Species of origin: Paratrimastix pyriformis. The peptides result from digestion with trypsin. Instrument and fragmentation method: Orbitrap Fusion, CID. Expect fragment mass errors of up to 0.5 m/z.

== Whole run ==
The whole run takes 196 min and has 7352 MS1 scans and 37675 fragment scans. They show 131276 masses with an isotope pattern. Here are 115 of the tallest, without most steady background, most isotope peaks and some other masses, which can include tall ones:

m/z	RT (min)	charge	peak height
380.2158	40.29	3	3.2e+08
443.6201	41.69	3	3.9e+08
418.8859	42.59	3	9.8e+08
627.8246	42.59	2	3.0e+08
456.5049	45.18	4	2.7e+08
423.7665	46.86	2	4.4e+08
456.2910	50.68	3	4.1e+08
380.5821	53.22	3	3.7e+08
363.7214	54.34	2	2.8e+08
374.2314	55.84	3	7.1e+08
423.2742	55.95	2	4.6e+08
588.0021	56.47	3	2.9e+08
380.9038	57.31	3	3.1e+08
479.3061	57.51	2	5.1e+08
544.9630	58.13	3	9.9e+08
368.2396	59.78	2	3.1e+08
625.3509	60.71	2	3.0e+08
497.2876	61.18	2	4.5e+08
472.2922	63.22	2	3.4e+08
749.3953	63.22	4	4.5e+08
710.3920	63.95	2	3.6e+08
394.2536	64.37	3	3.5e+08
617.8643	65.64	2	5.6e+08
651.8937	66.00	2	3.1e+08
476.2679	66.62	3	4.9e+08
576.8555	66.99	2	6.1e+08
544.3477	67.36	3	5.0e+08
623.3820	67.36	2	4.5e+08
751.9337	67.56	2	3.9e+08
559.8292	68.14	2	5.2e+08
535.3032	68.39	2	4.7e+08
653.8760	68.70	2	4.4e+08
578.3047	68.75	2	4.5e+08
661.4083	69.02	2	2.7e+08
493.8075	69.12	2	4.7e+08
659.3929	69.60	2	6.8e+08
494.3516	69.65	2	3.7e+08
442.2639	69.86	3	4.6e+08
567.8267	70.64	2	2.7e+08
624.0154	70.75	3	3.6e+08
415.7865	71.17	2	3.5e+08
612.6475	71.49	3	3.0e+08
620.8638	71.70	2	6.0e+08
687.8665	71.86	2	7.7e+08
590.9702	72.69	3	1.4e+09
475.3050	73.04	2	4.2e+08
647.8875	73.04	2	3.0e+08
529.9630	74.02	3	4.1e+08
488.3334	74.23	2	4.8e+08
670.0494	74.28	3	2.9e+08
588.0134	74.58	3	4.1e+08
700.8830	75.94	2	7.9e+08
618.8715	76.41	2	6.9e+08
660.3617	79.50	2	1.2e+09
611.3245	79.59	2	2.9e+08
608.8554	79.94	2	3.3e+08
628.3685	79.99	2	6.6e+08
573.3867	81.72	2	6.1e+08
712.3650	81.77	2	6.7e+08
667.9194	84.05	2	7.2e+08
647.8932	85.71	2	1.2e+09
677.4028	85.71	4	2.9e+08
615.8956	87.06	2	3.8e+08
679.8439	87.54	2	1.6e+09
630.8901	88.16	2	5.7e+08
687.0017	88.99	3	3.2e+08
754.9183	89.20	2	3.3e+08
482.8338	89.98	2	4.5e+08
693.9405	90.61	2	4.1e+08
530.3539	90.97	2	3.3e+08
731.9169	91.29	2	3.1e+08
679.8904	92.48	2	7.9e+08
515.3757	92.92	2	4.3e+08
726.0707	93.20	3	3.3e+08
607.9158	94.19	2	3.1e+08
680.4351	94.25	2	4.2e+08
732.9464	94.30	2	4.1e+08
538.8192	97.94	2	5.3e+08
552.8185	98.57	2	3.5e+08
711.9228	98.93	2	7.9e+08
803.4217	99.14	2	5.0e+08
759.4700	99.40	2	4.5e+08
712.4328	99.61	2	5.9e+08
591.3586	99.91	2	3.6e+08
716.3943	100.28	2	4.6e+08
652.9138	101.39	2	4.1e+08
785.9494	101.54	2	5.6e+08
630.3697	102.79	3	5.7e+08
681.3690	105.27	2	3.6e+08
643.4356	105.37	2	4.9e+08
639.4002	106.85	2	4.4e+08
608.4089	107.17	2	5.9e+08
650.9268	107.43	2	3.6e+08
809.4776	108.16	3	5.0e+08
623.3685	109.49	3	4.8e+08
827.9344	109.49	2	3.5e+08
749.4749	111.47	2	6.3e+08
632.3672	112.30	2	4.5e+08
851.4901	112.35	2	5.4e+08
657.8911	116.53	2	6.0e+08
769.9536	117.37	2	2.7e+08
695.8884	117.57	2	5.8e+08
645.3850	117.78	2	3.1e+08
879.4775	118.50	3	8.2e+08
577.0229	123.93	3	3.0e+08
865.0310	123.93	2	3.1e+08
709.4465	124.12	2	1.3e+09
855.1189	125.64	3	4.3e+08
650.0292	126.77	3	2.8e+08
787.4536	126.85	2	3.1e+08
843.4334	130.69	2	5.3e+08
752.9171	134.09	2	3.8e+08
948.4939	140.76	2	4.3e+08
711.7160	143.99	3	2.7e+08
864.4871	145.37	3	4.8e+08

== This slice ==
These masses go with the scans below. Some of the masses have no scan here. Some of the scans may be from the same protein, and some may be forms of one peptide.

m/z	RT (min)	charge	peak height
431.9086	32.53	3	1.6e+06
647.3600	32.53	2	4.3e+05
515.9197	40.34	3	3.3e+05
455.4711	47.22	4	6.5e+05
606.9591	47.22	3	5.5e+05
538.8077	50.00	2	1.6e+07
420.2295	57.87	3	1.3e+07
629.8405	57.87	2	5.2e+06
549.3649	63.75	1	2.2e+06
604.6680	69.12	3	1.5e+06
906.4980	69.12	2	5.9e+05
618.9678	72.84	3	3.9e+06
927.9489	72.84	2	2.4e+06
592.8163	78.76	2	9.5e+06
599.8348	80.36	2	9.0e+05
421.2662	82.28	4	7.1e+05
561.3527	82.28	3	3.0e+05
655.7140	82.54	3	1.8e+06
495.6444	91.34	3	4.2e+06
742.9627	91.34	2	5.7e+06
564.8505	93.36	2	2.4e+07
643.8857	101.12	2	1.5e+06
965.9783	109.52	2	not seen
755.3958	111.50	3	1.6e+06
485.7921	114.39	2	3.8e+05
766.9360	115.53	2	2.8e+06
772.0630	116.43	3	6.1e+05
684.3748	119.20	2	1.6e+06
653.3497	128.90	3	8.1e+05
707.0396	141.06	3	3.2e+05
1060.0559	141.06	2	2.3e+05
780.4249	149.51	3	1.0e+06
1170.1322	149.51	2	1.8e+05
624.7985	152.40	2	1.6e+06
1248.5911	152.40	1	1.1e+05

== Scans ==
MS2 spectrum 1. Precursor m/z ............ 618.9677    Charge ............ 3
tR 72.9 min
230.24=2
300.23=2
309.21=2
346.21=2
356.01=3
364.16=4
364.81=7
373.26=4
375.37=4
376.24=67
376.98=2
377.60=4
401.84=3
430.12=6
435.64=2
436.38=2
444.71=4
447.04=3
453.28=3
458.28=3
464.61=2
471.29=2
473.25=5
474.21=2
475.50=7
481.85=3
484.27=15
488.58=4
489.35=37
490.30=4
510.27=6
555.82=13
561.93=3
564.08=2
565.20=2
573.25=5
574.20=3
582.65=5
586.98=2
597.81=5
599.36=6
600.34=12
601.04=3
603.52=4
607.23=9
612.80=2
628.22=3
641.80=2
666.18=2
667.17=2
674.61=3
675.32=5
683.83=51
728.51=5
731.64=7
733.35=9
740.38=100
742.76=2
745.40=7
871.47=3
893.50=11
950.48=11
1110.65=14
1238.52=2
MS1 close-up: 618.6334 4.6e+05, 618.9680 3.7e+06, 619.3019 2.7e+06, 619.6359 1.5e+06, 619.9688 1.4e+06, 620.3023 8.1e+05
Peak labels:
376.24  y1
453.28  y5++
458.28  b2
481.85  y6++
489.35  y2
490.30  y2 isotope
555.82  b7++
561.93  y7++
573.25  b3
600.34  y3-NH3
641.80  y8++
683.83  b9++
728.51  y4-NH3
733.35  b4
740.38  b10++
745.40  y4
893.50  b5
950.48  b6
1110.65  b7
1238.52  b8
Ranked matches:
  [+229.1629]-DIDC[+57.0215]C[+57.0215]GC[+57.0215]QQLK[+229.1629] (99%)
From: guanylate kinase (PAPYR_2132, A0ABQ8USY2)

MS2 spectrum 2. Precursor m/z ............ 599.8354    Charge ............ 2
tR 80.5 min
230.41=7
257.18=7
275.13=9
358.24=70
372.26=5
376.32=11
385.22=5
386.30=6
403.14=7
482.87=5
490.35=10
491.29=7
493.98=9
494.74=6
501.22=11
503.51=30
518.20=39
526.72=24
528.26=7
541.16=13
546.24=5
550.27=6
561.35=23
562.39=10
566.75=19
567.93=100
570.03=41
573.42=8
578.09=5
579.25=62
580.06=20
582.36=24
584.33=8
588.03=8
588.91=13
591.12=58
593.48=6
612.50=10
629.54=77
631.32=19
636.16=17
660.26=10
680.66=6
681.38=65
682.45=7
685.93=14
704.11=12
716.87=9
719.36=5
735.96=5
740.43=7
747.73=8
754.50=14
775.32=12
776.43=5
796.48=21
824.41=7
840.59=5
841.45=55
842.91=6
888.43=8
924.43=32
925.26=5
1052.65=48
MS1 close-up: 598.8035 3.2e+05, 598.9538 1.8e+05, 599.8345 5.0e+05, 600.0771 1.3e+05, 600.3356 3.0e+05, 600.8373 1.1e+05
Peak labels:
257.18  y2-H2O
275.13  y2
358.24  b1
385.22  y3-H2O
403.14  y3
501.22  y4-NH3
518.20  y4
550.27  b3-H2O
591.12  prec-H2O++
631.32  y5
681.38  b4
682.45  b4 isotope
796.48  b5
824.41  y7-NH3
841.45  y7
924.43  b6
925.26  b6 isotope
1052.65  b7
Ranked matches:
  [+229.1629]-QPLLDQQQ (99%)
From: THH1/TOM1/TOM3 domain-containing protein (PAPYR_1406, A0ABQ8UTQ4)

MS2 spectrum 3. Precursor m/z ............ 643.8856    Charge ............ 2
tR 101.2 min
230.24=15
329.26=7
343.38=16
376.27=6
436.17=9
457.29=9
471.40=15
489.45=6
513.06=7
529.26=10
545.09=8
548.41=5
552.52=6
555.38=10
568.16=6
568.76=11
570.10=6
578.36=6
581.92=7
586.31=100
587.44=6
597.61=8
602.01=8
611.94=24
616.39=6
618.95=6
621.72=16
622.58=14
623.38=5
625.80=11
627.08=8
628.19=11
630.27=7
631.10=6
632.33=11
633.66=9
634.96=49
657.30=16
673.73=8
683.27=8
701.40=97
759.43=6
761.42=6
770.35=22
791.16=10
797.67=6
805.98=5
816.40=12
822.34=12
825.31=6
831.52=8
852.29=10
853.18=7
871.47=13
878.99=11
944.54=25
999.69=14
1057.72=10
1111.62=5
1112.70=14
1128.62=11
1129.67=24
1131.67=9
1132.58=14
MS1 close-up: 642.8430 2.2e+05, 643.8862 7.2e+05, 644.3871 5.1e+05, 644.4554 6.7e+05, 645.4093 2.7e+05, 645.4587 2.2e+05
Peak labels:
343.38  b1
471.40  b2
568.16  b3-H2O
586.31  b3
587.44  b3 isotope
630.27  y5
634.96  prec-H2O++
657.30  b4
683.27  y6-H2O
701.40  y6
770.35  b5
816.40  y7
871.47  b6
944.54  y8
999.69  b7
1112.70  b8
Ranked matches:
  [+229.1629]-LQDALTQLR (98%)
From: Dynein regulatory complex protein 1 (PAPYR_6946, A0ABQ8UGR8)

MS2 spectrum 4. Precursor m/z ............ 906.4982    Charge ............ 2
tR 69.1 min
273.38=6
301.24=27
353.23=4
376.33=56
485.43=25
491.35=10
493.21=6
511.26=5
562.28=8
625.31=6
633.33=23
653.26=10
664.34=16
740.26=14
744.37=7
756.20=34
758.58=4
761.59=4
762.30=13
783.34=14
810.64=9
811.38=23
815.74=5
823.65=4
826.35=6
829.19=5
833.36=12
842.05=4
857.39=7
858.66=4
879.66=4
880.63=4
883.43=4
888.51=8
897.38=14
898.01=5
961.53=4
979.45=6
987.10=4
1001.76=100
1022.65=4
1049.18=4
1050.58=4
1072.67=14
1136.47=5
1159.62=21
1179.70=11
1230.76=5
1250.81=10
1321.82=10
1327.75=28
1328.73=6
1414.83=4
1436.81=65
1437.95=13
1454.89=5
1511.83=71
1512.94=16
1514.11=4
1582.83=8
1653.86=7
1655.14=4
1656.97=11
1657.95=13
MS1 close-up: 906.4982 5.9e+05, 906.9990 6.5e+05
Peak labels:
273.38  a1
301.24  b1
376.33  y1
485.43  b3
491.35  y2
562.28  y3
633.33  y4
653.26  b5
664.34  y12++
740.26  b6
744.37  y5-H2O
756.20  y14++
762.30  y5
811.38  b7
833.36  y6
897.38  prec-H2O++
961.53  b9-H2O
979.45  b9
1001.76  y8
1022.65  a10
1050.58  b10
1072.67  y9
1159.62  y10
1179.70  b11
1230.76  y11
1250.81  b12
1321.82  b13
1327.75  y12
1328.73  y12 isotope
1414.83  y13
1436.81  b14
1437.95  b14 isotope
1511.83  y14
1512.94  y14 isotope
Ranked matches:
  [+229.1629]-APSPASAPAAEAADK[+229.1629] (99%)
From: DExH-box ATP-dependent RNA helicase DExH11 (PAPYR_3810, A0ABQ8UNQ2)

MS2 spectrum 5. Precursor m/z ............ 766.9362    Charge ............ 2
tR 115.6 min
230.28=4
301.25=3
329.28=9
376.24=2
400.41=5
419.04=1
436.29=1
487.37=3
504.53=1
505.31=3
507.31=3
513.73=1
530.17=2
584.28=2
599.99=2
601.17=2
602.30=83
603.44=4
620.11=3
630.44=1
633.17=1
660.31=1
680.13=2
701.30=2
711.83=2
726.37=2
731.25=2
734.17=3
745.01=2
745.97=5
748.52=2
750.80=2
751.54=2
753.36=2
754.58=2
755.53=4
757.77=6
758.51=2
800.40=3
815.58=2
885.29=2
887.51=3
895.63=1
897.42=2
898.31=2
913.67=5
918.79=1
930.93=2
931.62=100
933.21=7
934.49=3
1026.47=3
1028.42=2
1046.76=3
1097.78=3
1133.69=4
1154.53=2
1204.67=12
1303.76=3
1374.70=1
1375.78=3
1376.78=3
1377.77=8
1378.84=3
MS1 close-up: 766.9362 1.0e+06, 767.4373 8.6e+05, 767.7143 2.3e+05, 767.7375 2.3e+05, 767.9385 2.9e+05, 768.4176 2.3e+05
Peak labels:
301.25  a1
329.28  b1
400.41  b2
487.37  b3
507.31  y5
602.30  b4
800.40  b6
931.62  y9
1026.47  b8
1046.76  y10
1097.78  b9
1133.69  y11
1154.53  b10
1204.67  y12
Ranked matches:
  [+229.1629]-VASDPTLLAGFGR (99%)
From: SSS sodium solute transporter (PAPYR_6955, A0ABQ8UI54)

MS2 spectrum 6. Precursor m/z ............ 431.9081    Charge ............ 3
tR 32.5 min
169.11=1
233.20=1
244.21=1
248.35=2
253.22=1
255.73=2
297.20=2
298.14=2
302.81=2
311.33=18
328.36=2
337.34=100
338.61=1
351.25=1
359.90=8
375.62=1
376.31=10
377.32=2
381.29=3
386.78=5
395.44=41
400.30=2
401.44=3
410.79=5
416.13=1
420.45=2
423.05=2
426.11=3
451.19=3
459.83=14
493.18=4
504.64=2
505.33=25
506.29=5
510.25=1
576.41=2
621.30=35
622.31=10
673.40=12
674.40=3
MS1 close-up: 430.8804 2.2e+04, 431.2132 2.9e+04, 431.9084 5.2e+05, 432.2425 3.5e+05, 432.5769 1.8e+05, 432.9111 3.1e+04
Peak labels:
311.33  b5++
328.36  y4-H2O++
337.34  y4++
359.90  b6++
376.31  y1
377.32  y1 isotope
395.44  b7++
401.44  y5++
459.83  b8++
493.18  b4
505.33  y2
506.29  y2 isotope
576.41  y3
621.30  b5
622.31  b5 isotope
673.40  y4
674.40  y4 isotope
Ranked matches:
  NHQLQPAEK[+229.1629] (98%)
From: urocanate hydratase (PAPYR_5116, A0ABQ8UQS3)

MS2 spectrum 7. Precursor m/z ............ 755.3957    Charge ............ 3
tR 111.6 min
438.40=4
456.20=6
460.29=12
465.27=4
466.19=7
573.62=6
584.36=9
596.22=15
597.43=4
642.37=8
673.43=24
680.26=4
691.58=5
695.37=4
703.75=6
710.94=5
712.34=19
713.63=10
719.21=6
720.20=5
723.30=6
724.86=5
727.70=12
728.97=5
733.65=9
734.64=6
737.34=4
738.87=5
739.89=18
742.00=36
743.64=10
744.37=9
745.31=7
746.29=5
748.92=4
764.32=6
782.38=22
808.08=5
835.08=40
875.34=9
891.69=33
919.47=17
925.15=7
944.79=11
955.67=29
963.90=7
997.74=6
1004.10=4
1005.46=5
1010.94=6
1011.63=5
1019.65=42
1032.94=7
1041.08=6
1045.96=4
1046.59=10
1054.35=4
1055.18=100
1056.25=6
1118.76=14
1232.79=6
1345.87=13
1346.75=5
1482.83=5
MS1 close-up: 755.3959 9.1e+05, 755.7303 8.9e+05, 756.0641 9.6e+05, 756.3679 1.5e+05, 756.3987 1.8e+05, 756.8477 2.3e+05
Peak labels:
456.20  b2
460.29  y7++
465.27  y4-H2O
466.19  y4-NH3
584.36  b3
596.22  y5
673.43  b9++
712.34  b4
742.00  b10++
764.32  y6-H2O
782.38  y6
835.08  b11++
875.34  b5
891.69  b12++
919.47  y7
955.67  b13++
1019.65  b14++
1055.18  b15++
1118.76  b7
1232.79  b8
1345.87  b9
1346.75  b9 isotope
1482.83  b10
Ranked matches:
  [+229.1629]-LIQQYQDNLHWIQQAH (99%)
From: urocanate hydratase (PAPYR_5116, A0ABQ8UQS3)

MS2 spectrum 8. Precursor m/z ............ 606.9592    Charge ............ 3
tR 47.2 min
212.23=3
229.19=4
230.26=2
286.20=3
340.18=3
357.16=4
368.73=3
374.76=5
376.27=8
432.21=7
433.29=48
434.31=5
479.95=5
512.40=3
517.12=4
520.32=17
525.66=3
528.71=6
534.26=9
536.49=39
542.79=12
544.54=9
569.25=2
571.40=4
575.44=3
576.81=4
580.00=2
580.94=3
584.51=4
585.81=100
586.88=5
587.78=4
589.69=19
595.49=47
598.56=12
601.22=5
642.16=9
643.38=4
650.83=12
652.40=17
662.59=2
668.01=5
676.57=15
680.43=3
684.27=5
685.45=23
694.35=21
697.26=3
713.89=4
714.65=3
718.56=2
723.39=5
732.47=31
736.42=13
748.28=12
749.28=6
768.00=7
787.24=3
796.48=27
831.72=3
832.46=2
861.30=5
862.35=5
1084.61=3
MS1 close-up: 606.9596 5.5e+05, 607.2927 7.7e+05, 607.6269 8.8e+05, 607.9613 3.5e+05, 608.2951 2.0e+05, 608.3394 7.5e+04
Peak labels:
432.21  y3
512.40  a2
536.49  y8++
544.54  b7++
595.49  y4
685.45  b9-H2O++
694.35  b9++
732.47  y5
748.28  b4
749.28  b4 isotope
861.30  y6
Ranked matches:
  [+229.1629]-M[+15.9949]YAHPLEHYPC[+57.0215]R (90%)
From: urocanate hydratase (PAPYR_5116, A0ABQ8UQS3)

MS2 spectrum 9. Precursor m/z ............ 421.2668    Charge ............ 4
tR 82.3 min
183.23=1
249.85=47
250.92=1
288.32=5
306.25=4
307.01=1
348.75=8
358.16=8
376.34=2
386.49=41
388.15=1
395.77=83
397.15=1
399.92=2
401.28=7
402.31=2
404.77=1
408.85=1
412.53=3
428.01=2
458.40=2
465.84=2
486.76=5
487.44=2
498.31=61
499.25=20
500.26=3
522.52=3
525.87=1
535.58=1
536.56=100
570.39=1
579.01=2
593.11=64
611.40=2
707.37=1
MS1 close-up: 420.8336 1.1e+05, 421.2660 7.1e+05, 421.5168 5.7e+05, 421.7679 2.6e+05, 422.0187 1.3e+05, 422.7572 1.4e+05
Peak labels:
249.85  y4++
288.32  y2
306.25  y5++
395.77  b10+++
401.28  y3
402.31  y3 isotope
486.76  b8++
498.31  y4
499.25  y4 isotope
536.56  b9++
593.11  b10++
Ranked matches:
  [+229.1629]-GIAVHHAGVLPLLR (99%)
From: DExH-box ATP-dependent RNA helicase DExH11 (PAPYR_3810, A0ABQ8UNQ2)

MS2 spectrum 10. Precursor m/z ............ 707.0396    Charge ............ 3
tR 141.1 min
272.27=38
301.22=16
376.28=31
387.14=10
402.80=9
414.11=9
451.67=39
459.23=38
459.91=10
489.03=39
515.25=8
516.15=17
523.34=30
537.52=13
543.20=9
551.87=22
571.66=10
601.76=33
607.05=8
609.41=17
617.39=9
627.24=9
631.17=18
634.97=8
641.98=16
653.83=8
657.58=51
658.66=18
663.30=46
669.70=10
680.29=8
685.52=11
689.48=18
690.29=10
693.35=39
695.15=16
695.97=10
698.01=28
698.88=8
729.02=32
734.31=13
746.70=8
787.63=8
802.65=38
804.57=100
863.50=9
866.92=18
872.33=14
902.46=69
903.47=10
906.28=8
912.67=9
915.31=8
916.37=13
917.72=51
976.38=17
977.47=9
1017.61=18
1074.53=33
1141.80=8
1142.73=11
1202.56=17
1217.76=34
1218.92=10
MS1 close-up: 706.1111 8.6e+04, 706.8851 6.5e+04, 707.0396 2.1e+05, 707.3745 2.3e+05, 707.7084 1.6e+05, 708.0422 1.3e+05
Peak labels:
272.27  y2
387.14  y3
451.67  y8++
516.15  y4
551.87  b8++
601.76  y11++
609.41  b9++
657.58  b4
663.30  y5
693.35  b11++
729.02  b12++
734.31  y6
787.63  b5-NH3 or y7-H2O
802.65  b13++
804.57  b5
866.92  b14++
902.46  y8
903.47  y8 isotope
917.72  b6
1017.61  y9
1074.53  y10
1202.56  y11
1217.76  b9
1218.92  b9 isotope
Ranked matches:
  [+229.1629]-LLSNFIQGDPAAFEDPR (99%)
From: Dynein regulatory complex protein 1 (PAPYR_6946, A0ABQ8UGR8)

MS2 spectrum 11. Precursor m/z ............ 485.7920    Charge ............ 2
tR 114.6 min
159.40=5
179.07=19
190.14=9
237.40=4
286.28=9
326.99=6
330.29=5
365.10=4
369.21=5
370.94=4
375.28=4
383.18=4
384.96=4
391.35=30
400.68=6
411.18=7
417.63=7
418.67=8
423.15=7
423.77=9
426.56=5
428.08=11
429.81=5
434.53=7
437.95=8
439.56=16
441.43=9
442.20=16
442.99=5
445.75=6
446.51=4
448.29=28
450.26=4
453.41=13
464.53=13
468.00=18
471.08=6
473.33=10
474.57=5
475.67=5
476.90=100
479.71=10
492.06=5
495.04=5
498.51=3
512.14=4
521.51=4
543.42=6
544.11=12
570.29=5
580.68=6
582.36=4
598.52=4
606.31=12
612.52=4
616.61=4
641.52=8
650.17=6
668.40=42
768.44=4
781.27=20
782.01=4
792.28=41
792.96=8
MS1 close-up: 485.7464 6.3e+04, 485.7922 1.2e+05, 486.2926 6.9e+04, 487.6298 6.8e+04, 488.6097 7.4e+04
Peak labels: -
Ranked matches: unassigned

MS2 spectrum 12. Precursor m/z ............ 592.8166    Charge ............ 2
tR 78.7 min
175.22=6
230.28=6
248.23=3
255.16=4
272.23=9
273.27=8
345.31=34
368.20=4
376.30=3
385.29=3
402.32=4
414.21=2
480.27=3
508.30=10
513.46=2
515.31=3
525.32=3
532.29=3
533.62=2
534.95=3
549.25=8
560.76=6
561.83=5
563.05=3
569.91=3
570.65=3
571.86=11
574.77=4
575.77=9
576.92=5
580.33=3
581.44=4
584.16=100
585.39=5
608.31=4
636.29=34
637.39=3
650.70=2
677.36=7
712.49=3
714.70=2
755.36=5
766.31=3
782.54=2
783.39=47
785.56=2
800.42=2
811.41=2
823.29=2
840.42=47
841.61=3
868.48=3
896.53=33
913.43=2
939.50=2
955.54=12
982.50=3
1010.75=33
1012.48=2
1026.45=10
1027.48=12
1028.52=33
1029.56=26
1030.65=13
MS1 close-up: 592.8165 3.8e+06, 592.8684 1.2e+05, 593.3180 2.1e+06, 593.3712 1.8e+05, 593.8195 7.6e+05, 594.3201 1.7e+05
Peak labels:
175.22  y1
272.23  y2-NH3
345.31  b1
385.29  y3-NH3
402.32  y3
480.27  a2
508.30  b2
532.29  y4-NH3
549.25  y4
584.16  prec-H2O++
608.31  a3
636.29  b3
637.39  b3 isotope
677.36  y5
766.31  b4-NH3
783.39  b4
840.42  y6
841.61  y6 isotope
868.48  a5
896.53  b5
982.50  a6
Ranked matches:
  [+229.1629]-DYQFLNR (99%)
From: guanylate kinase (PAPYR_2132, A0ABQ8USY2)

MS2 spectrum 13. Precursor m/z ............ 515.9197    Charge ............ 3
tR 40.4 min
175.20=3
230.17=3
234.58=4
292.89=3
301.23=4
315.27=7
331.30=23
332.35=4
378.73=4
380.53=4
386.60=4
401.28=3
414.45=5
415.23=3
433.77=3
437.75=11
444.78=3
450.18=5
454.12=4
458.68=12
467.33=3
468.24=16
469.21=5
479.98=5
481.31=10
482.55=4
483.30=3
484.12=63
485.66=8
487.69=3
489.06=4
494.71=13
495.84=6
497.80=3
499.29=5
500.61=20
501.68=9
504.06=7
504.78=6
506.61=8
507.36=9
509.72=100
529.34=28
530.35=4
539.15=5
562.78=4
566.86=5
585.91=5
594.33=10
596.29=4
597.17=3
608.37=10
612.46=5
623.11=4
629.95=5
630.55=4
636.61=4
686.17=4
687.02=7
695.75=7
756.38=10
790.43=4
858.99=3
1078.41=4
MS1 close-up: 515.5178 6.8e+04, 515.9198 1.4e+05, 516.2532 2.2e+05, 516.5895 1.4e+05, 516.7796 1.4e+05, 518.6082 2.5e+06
Peak labels:
175.20  y1
301.23  b1
331.30  y3
378.73  y6++
414.45  b2
458.68  y7++
468.24  y4
469.21  y4 isotope
500.61  y8-H2O++ or y8-NH3++
509.72  y8++
529.34  b3
530.35  b3 isotope
566.86  y9++
596.29  y5
608.37  b8++
612.46  b4-H2O
630.55  b4
756.38  y6
790.43  b5
1078.41  b7
Ranked matches:
  [+229.1629]-AIN[+0.9840]TC[+57.0215]C[+57.0215]QHGVR (99%)
From: urocanate hydratase (PAPYR_5116, A0ABQ8UQS3)

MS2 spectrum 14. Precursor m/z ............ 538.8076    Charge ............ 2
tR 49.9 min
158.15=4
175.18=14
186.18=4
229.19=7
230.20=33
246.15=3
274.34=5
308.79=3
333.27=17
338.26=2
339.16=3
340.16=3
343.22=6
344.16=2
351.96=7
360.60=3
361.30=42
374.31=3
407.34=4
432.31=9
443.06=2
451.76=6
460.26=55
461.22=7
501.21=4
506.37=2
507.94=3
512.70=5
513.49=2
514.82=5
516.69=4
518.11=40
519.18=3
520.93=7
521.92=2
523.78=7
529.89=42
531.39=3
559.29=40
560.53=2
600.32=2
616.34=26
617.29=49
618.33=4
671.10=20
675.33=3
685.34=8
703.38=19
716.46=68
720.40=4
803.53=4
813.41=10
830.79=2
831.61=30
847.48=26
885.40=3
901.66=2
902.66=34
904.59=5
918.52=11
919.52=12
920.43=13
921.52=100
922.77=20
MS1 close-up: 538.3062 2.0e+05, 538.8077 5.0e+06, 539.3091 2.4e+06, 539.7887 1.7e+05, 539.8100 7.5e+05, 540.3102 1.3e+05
Peak labels:
158.15  y1-NH3
175.18  y1
229.19  y2-NH3
246.15  y2
333.27  a1
361.30  b1
374.31  y3
432.31  a2
460.26  b2
501.21  y5-NH3
518.11  y5
519.18  y5 isotope
529.89  prec-H2O++
531.39  a3
559.29  b3
600.32  y6-NH3
616.34  b4
617.29  y6
618.33  y6 isotope
685.34  b5-H2O
703.38  b5
716.46  y7
813.41  b6-H2O
831.61  b6
885.40  b7-NH3
902.66  b7
Ranked matches:
  [+229.1629]-MVVGSQAR (99%)
From: urocanate hydratase (PAPYR_5116, A0ABQ8UQS3)

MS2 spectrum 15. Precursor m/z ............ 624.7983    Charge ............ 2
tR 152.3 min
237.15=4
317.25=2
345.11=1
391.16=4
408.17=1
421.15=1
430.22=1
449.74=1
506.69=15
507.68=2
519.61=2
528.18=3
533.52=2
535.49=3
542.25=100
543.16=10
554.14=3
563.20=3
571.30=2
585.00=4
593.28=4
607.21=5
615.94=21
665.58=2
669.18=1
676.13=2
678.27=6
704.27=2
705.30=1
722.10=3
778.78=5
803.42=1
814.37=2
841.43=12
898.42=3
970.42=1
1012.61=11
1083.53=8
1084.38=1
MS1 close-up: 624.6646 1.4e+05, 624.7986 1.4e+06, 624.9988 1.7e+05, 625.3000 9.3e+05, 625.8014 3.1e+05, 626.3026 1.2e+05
Peak labels:
237.15  y2
391.16  y4-NH3
563.20  b2
571.30  y5
615.94  prec-H2O++
678.27  b3
841.43  b4
898.42  b5
1012.61  b6
1083.53  b7
1084.38  b7 isotope
Ranked matches:
  [+229.1629]-FWDYGNAF (99%)
From: urocanate hydratase (PAPYR_5116, A0ABQ8UQS3)

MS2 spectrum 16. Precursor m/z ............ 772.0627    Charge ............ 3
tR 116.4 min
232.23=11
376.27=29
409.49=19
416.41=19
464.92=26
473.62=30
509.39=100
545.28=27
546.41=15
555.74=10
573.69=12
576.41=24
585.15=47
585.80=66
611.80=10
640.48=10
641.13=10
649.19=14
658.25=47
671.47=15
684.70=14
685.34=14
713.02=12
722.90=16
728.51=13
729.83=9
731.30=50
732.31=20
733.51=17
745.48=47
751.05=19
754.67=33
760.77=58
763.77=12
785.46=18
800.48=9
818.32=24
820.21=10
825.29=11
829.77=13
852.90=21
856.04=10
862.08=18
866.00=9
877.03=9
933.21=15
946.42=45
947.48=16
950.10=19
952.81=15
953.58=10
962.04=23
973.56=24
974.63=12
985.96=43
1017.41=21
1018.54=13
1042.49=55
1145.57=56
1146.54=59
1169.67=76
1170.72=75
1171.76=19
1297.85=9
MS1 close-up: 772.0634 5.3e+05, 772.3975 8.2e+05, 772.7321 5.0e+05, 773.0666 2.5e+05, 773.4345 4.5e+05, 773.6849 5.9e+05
Peak labels:
232.23  y2
509.39  b7++
545.28  y5
585.80  y11++
658.25  y6
671.47  b10++
685.34  y13++
731.30  b4
732.31  b4 isotope
745.48  y7
785.46  b12++
818.32  b5
946.42  b6
947.48  b6 isotope
950.10  b15++
973.56  y9
974.63  y9 isotope
985.96  b16++
1017.41  b7
1018.54  b7 isotope
1042.49  b17++
1145.57  b8
1169.67  y11
Ranked matches:
  [+229.1629]-EQDESQAQPVDLSLEALGR (99%)
From: DExH-box ATP-dependent RNA helicase DExH11 (PAPYR_3810, A0ABQ8UNQ2)

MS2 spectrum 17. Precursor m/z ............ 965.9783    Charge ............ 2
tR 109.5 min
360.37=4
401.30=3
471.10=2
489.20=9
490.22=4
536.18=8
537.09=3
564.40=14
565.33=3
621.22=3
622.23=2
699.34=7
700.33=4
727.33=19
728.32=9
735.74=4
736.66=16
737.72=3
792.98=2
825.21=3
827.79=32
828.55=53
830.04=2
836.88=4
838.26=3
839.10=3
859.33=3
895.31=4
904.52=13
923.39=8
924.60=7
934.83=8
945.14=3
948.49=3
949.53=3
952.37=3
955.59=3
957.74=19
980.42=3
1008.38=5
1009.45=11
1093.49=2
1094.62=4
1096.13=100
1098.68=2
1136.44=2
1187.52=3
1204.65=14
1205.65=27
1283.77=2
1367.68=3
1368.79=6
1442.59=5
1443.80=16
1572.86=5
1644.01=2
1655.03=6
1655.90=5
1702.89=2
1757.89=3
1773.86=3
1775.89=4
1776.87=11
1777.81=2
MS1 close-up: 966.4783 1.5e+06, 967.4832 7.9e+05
Peak labels:
360.37  y3
401.30  b3
471.10  y4-H2O
489.20  y4
536.18  a4
564.40  b4
565.33  b4 isotope
699.34  a5
727.33  b5
728.32  b5 isotope
838.26  y7
895.31  a7
923.39  b7
980.42  b8
1008.38  y9
1093.49  b9
1187.52  y11-NH3
1204.65  y11
1367.68  y12
1442.59  b12
Ranked matches:
  [+229.1629]-GGGYYPVGLSFDEANR (99%)
From: urocanate hydratase (PAPYR_5116, A0ABQ8UQS3)

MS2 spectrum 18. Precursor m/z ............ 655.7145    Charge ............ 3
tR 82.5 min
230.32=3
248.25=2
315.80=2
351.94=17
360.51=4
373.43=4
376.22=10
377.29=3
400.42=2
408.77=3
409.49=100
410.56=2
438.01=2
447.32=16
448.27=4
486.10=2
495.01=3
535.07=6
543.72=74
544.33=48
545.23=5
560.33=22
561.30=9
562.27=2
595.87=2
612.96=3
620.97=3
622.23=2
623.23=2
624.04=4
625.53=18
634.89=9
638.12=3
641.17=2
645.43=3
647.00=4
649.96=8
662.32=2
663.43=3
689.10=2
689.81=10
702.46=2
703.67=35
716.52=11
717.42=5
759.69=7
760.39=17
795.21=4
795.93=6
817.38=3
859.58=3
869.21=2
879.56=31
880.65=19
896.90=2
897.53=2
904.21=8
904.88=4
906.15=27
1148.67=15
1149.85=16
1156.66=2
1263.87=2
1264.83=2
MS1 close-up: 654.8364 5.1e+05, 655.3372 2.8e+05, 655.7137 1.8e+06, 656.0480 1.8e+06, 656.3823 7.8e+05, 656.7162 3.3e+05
Peak labels:
351.94  b2++
376.22  y1
377.29  y1 isotope
409.49  b3++
447.32  y2
448.27  y2 isotope
543.72  b6++
560.33  y3
561.30  y3 isotope
625.53  b7++
649.96  prec-H2O+++
689.81  y11++
702.46  b2
703.67  b9++
716.52  y5
717.42  y5 isotope
760.39  b10++
817.38  b3
879.56  y6
880.65  y6 isotope
1148.67  y9
Ranked matches:
  [+229.1629]-K[+229.1629]DDGPDYGVLAK[+229.1629] (99%)
From: DExH-box ATP-dependent RNA helicase DExH11 (PAPYR_3810, A0ABQ8UNQ2)

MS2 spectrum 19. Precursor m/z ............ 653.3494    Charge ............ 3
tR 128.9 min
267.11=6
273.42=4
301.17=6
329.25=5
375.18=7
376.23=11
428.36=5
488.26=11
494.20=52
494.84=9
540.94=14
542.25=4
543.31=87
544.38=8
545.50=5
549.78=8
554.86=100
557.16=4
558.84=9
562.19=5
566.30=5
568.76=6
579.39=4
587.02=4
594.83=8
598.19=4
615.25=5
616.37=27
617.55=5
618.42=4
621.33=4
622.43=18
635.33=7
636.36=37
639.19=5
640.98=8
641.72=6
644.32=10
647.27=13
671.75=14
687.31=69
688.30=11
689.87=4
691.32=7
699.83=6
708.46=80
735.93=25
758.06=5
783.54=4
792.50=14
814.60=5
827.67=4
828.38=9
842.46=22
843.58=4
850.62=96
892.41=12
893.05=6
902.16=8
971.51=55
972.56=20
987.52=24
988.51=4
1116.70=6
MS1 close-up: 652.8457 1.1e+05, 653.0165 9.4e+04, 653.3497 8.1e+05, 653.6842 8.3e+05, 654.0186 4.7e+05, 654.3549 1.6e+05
Peak labels:
301.17  a1
329.25  b1
375.18  y3
428.36  b2
488.26  y4
494.20  y8++
543.31  b3
544.38  b3 isotope
554.86  b7++
558.84  y9++
616.37  y5
617.55  y5 isotope
636.36  b8++
647.27  prec-H2O+++
671.75  b9++
687.31  y6
688.30  y6 isotope
708.46  y11++
735.93  b10++
792.50  b11++
828.38  b12++
842.46  b5
843.58  b5 isotope
892.41  b13++
971.51  b6
972.56  b6 isotope
987.52  y8
988.51  y8 isotope
Ranked matches:
  [+229.1629]-VVDLWEHYAQLAER (99%)
From: urocanate hydratase (PAPYR_5116, A0ABQ8UQS3)

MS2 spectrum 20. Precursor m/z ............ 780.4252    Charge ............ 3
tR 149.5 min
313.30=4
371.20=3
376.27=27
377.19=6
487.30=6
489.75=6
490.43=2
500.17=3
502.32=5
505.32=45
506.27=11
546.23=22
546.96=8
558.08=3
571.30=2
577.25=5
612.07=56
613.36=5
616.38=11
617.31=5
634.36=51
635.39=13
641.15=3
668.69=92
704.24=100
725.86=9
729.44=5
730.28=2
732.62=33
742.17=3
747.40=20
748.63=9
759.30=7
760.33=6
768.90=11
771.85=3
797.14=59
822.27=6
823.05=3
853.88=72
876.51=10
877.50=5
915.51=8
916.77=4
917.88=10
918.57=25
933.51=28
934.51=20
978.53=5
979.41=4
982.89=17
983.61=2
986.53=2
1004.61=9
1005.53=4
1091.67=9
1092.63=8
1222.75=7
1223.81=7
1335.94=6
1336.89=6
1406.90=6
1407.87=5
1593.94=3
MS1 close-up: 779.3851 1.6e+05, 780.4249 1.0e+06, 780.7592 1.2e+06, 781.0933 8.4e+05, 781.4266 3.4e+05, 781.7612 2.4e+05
Peak labels:
376.27  y1
377.19  y1 isotope
487.30  y2-H2O
505.32  y2
506.27  y2 isotope
546.23  b8++
577.25  b3
612.07  b9++
634.36  y3
635.39  y3 isotope
668.69  b10++
704.24  b11++
729.44  y4-H2O
730.28  y4-H2O isotope
732.62  b12++
747.40  y4
797.14  b13++
853.88  b14++
876.51  y5
877.50  y5 isotope
915.51  y6-H2O
917.88  b15++
933.51  y6
934.51  y6 isotope
978.53  b7
979.41  b7 isotope
982.89  b16++
986.53  y7-H2O
1004.61  y7
1005.53  y7 isotope
1091.67  b8
1222.75  b9
1223.81  b9 isotope
1406.90  b11
1407.87  b11 isotope
Ranked matches:
  [+229.1629]-YALSDQALMLAGELEEK[+229.1629] (99%)
From: DExH-box ATP-dependent RNA helicase DExH11 (PAPYR_3810, A0ABQ8UNQ2)

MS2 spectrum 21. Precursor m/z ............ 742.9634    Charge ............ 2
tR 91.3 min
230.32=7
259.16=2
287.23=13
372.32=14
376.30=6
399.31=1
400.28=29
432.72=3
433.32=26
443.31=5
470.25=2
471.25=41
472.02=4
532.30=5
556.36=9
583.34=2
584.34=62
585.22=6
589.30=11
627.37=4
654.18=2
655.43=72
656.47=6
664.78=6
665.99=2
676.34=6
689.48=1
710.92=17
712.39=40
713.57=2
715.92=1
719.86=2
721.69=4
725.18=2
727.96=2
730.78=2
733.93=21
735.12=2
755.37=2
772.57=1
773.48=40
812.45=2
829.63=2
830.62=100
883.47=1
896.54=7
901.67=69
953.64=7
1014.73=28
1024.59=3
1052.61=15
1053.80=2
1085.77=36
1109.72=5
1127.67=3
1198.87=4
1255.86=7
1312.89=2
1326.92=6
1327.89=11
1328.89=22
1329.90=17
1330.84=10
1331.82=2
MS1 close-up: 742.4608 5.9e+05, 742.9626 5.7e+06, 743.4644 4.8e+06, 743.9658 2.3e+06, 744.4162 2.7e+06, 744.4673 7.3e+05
Peak labels:
287.23  b1
372.32  a2
376.30  y1
400.28  b2
433.32  y2
443.31  a3
471.25  b3
532.30  y3
556.36  a4
584.34  b4
585.22  b4 isotope
589.30  y4
627.37  a5
655.43  b5
656.47  b5 isotope
676.34  y5
712.39  b6
713.57  b6 isotope
733.93  prec-H2O++
755.37  y6-H2O
773.48  y6
812.45  y7-H2O
830.62  y7
896.54  b8
901.67  y8
953.64  b9
1014.73  y9
1024.59  a10
1052.61  b10
1053.80  b10 isotope
1085.77  y10
1109.72  b11
1198.87  y11
Ranked matches:
  [+229.1629]-GIALAGPSGVGK[+229.1629] (99%)
From: guanylate kinase (PAPYR_2132, A0ABQ8USY2)

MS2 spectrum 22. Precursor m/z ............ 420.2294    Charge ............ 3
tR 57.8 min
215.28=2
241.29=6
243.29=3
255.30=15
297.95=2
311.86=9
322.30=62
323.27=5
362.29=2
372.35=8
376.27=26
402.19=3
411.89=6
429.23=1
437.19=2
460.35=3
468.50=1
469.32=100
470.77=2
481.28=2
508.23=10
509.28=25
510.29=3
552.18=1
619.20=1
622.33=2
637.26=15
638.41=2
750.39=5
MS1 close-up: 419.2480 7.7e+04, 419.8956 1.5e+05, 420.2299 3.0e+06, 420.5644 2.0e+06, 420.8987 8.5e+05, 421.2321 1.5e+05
Peak labels:
255.30  b3++
311.86  b4++
322.30  y2
372.35  b2
411.89  b6++
437.19  y3
460.35  b7-H2O++
469.32  b7++
508.23  y4
509.28  b3
510.29  b3 isotope
622.33  b4
637.26  y5
638.41  y5 isotope
750.39  y6
Ranked matches:
  [+229.1629]-AAHLEADFR (99%)
From: urocanate hydratase (PAPYR_5116, A0ABQ8UQS3)

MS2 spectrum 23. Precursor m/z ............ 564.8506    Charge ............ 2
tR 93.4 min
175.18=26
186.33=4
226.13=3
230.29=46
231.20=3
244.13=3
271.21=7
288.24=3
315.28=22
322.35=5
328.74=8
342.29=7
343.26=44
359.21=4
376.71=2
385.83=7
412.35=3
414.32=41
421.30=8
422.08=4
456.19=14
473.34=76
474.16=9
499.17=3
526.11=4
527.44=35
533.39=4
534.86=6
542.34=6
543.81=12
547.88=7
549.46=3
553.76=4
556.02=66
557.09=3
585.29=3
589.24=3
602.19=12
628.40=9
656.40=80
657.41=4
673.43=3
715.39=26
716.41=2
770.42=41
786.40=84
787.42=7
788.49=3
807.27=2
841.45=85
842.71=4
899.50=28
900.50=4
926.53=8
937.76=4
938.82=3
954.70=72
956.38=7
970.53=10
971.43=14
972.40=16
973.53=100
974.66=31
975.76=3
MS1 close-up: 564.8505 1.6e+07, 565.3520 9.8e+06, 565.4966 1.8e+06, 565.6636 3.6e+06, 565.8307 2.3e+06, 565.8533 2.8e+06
Peak labels:
175.18  y1
271.21  y2-NH3
288.24  y2
315.28  a1
342.29  y3-NH3
343.26  b1
359.21  y3
414.32  b2
456.19  y4-NH3
473.34  y4
474.16  y4 isotope
527.44  b3
556.02  prec-H2O++
585.29  y5-NH3
602.19  y5
628.40  a4
656.40  b4
657.41  b4 isotope
715.39  y6
716.41  y6 isotope
770.42  b5
786.40  y7
787.42  y7 isotope
841.45  b6
954.70  b7
Ranked matches:
  [+229.1629]-LALENALR (99%)
From: urocanate hydratase (PAPYR_5116, A0ABQ8UQS3)

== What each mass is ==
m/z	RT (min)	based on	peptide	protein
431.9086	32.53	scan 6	NHQLQPAEK[+229.1629]	urocanate hydratase (A0ABQ8UQS3)
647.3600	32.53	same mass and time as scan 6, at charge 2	NHQLQPAEK[+229.1629]	urocanate hydratase (A0ABQ8UQS3)
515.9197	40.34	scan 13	[+229.1629]-AIN[+0.9840]TC[+57.0215]C[+57.0215]QHGVR	urocanate hydratase (A0ABQ8UQS3)
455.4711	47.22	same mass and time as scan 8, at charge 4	[+229.1629]-M[+15.9949]YAHPLEHYPC[+57.0215]R	urocanate hydratase (A0ABQ8UQS3)
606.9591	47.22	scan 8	[+229.1629]-M[+15.9949]YAHPLEHYPC[+57.0215]R	urocanate hydratase (A0ABQ8UQS3)
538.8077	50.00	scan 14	[+229.1629]-MVVGSQAR	urocanate hydratase (A0ABQ8UQS3)
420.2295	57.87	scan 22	[+229.1629]-AAHLEADFR	urocanate hydratase (A0ABQ8UQS3)
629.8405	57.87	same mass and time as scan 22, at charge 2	[+229.1629]-AAHLEADFR	urocanate hydratase (A0ABQ8UQS3)
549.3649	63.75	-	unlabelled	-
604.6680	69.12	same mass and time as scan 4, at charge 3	[+229.1629]-APSPASAPAAEAADK[+229.1629]	DExH-box ATP-dependent RNA helicase DExH11 (A0ABQ8UNQ2)
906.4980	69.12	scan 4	[+229.1629]-APSPASAPAAEAADK[+229.1629]	DExH-box ATP-dependent RNA helicase DExH11 (A0ABQ8UNQ2)
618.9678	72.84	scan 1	[+229.1629]-DIDC[+57.0215]C[+57.0215]GC[+57.0215]QQLK[+229.1629]	guanylate kinase (A0ABQ8USY2)
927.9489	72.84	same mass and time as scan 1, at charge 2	[+229.1629]-DIDC[+57.0215]C[+57.0215]GC[+57.0215]QQLK[+229.1629]	guanylate kinase (A0ABQ8USY2)
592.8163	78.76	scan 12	[+229.1629]-DYQFLNR	guanylate kinase (A0ABQ8USY2)
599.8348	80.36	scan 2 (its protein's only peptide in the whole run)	[+229.1629]-QPLLDQQQ	THH1/TOM1/TOM3 domain-containing protein (A0ABQ8UTQ4) (rests on one peptide)
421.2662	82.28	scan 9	[+229.1629]-GIAVHHAGVLPLLR	DExH-box ATP-dependent RNA helicase DExH11 (A0ABQ8UNQ2)
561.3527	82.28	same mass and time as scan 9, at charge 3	[+229.1629]-GIAVHHAGVLPLLR	DExH-box ATP-dependent RNA helicase DExH11 (A0ABQ8UNQ2)
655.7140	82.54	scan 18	[+229.1629]-K[+229.1629]DDGPDYGVLAK[+229.1629]	DExH-box ATP-dependent RNA helicase DExH11 (A0ABQ8UNQ2)
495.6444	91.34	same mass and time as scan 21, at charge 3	[+229.1629]-GIALAGPSGVGK[+229.1629]	guanylate kinase (A0ABQ8USY2)
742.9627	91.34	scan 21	[+229.1629]-GIALAGPSGVGK[+229.1629]	guanylate kinase (A0ABQ8USY2)
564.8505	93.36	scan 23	[+229.1629]-LALENALR	urocanate hydratase (A0ABQ8UQS3)
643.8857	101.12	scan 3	[+229.1629]-LQDALTQLR	Dynein regulatory complex protein 1 (A0ABQ8UGR8)
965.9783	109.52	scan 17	[+229.1629]-GGGYYPVGLSFDEANR	urocanate hydratase (A0ABQ8UQS3)
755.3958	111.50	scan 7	[+229.1629]-LIQQYQDNLHWIQQAH	urocanate hydratase (A0ABQ8UQS3)
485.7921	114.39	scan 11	unlabelled	-
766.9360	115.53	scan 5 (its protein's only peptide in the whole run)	[+229.1629]-VASDPTLLAGFGR	SSS sodium solute transporter (A0ABQ8UI54) (rests on one peptide)
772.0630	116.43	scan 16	[+229.1629]-EQDESQAQPVDLSLEALGR	DExH-box ATP-dependent RNA helicase DExH11 (A0ABQ8UNQ2)
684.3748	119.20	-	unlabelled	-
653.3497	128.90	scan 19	[+229.1629]-VVDLWEHYAQLAER	urocanate hydratase (A0ABQ8UQS3)
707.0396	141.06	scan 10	[+229.1629]-LLSNFIQGDPAAFEDPR	Dynein regulatory complex protein 1 (A0ABQ8UGR8)
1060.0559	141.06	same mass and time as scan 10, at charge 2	[+229.1629]-LLSNFIQGDPAAFEDPR	Dynein regulatory complex protein 1 (A0ABQ8UGR8)
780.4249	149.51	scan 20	[+229.1629]-YALSDQALMLAGELEEK[+229.1629]	DExH-box ATP-dependent RNA helicase DExH11 (A0ABQ8UNQ2)
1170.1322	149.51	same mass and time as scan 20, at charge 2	[+229.1629]-YALSDQALMLAGELEEK[+229.1629]	DExH-box ATP-dependent RNA helicase DExH11 (A0ABQ8UNQ2)
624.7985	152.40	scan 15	[+229.1629]-FWDYGNAF	urocanate hydratase (A0ABQ8UQS3)
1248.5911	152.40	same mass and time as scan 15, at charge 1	[+229.1629]-FWDYGNAF	urocanate hydratase (A0ABQ8UQS3)

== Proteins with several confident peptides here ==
- Scans 1, 12 and 21: 3 peptides of guanylate kinase (PAPYR_2132, A0ABQ8USY2). These scans cover residues 43-54, 89-95 and 138-148 of its 229 residues.
- Scans 3 and 10: 2 peptides of Dynein regulatory complex protein 1 (PAPYR_6946, A0ABQ8UGR8). These scans cover residues 306-314 and 509-525 of its 754 residues.
- Scans 4, 9, 16, 18 and 20: 5 peptides of DExH-box ATP-dependent RNA helicase DExH11 (PAPYR_3810, A0ABQ8UNQ2). These scans cover residues 214-228, 232-250, 778-791, 1021-1032 and 1286-1302 of its 1512 residues.
- Scans 6, 7, 8, 13, 14, 15, 17, 19, 22 and 23: 10 peptides of urocanate hydratase (PAPYR_5116, A0ABQ8UQS3). These scans cover residues 39-47, 49-56, 91-102, 317-330, 349-364, 387-405, 478-486, 489-504 and 508-515 of its 679 residues.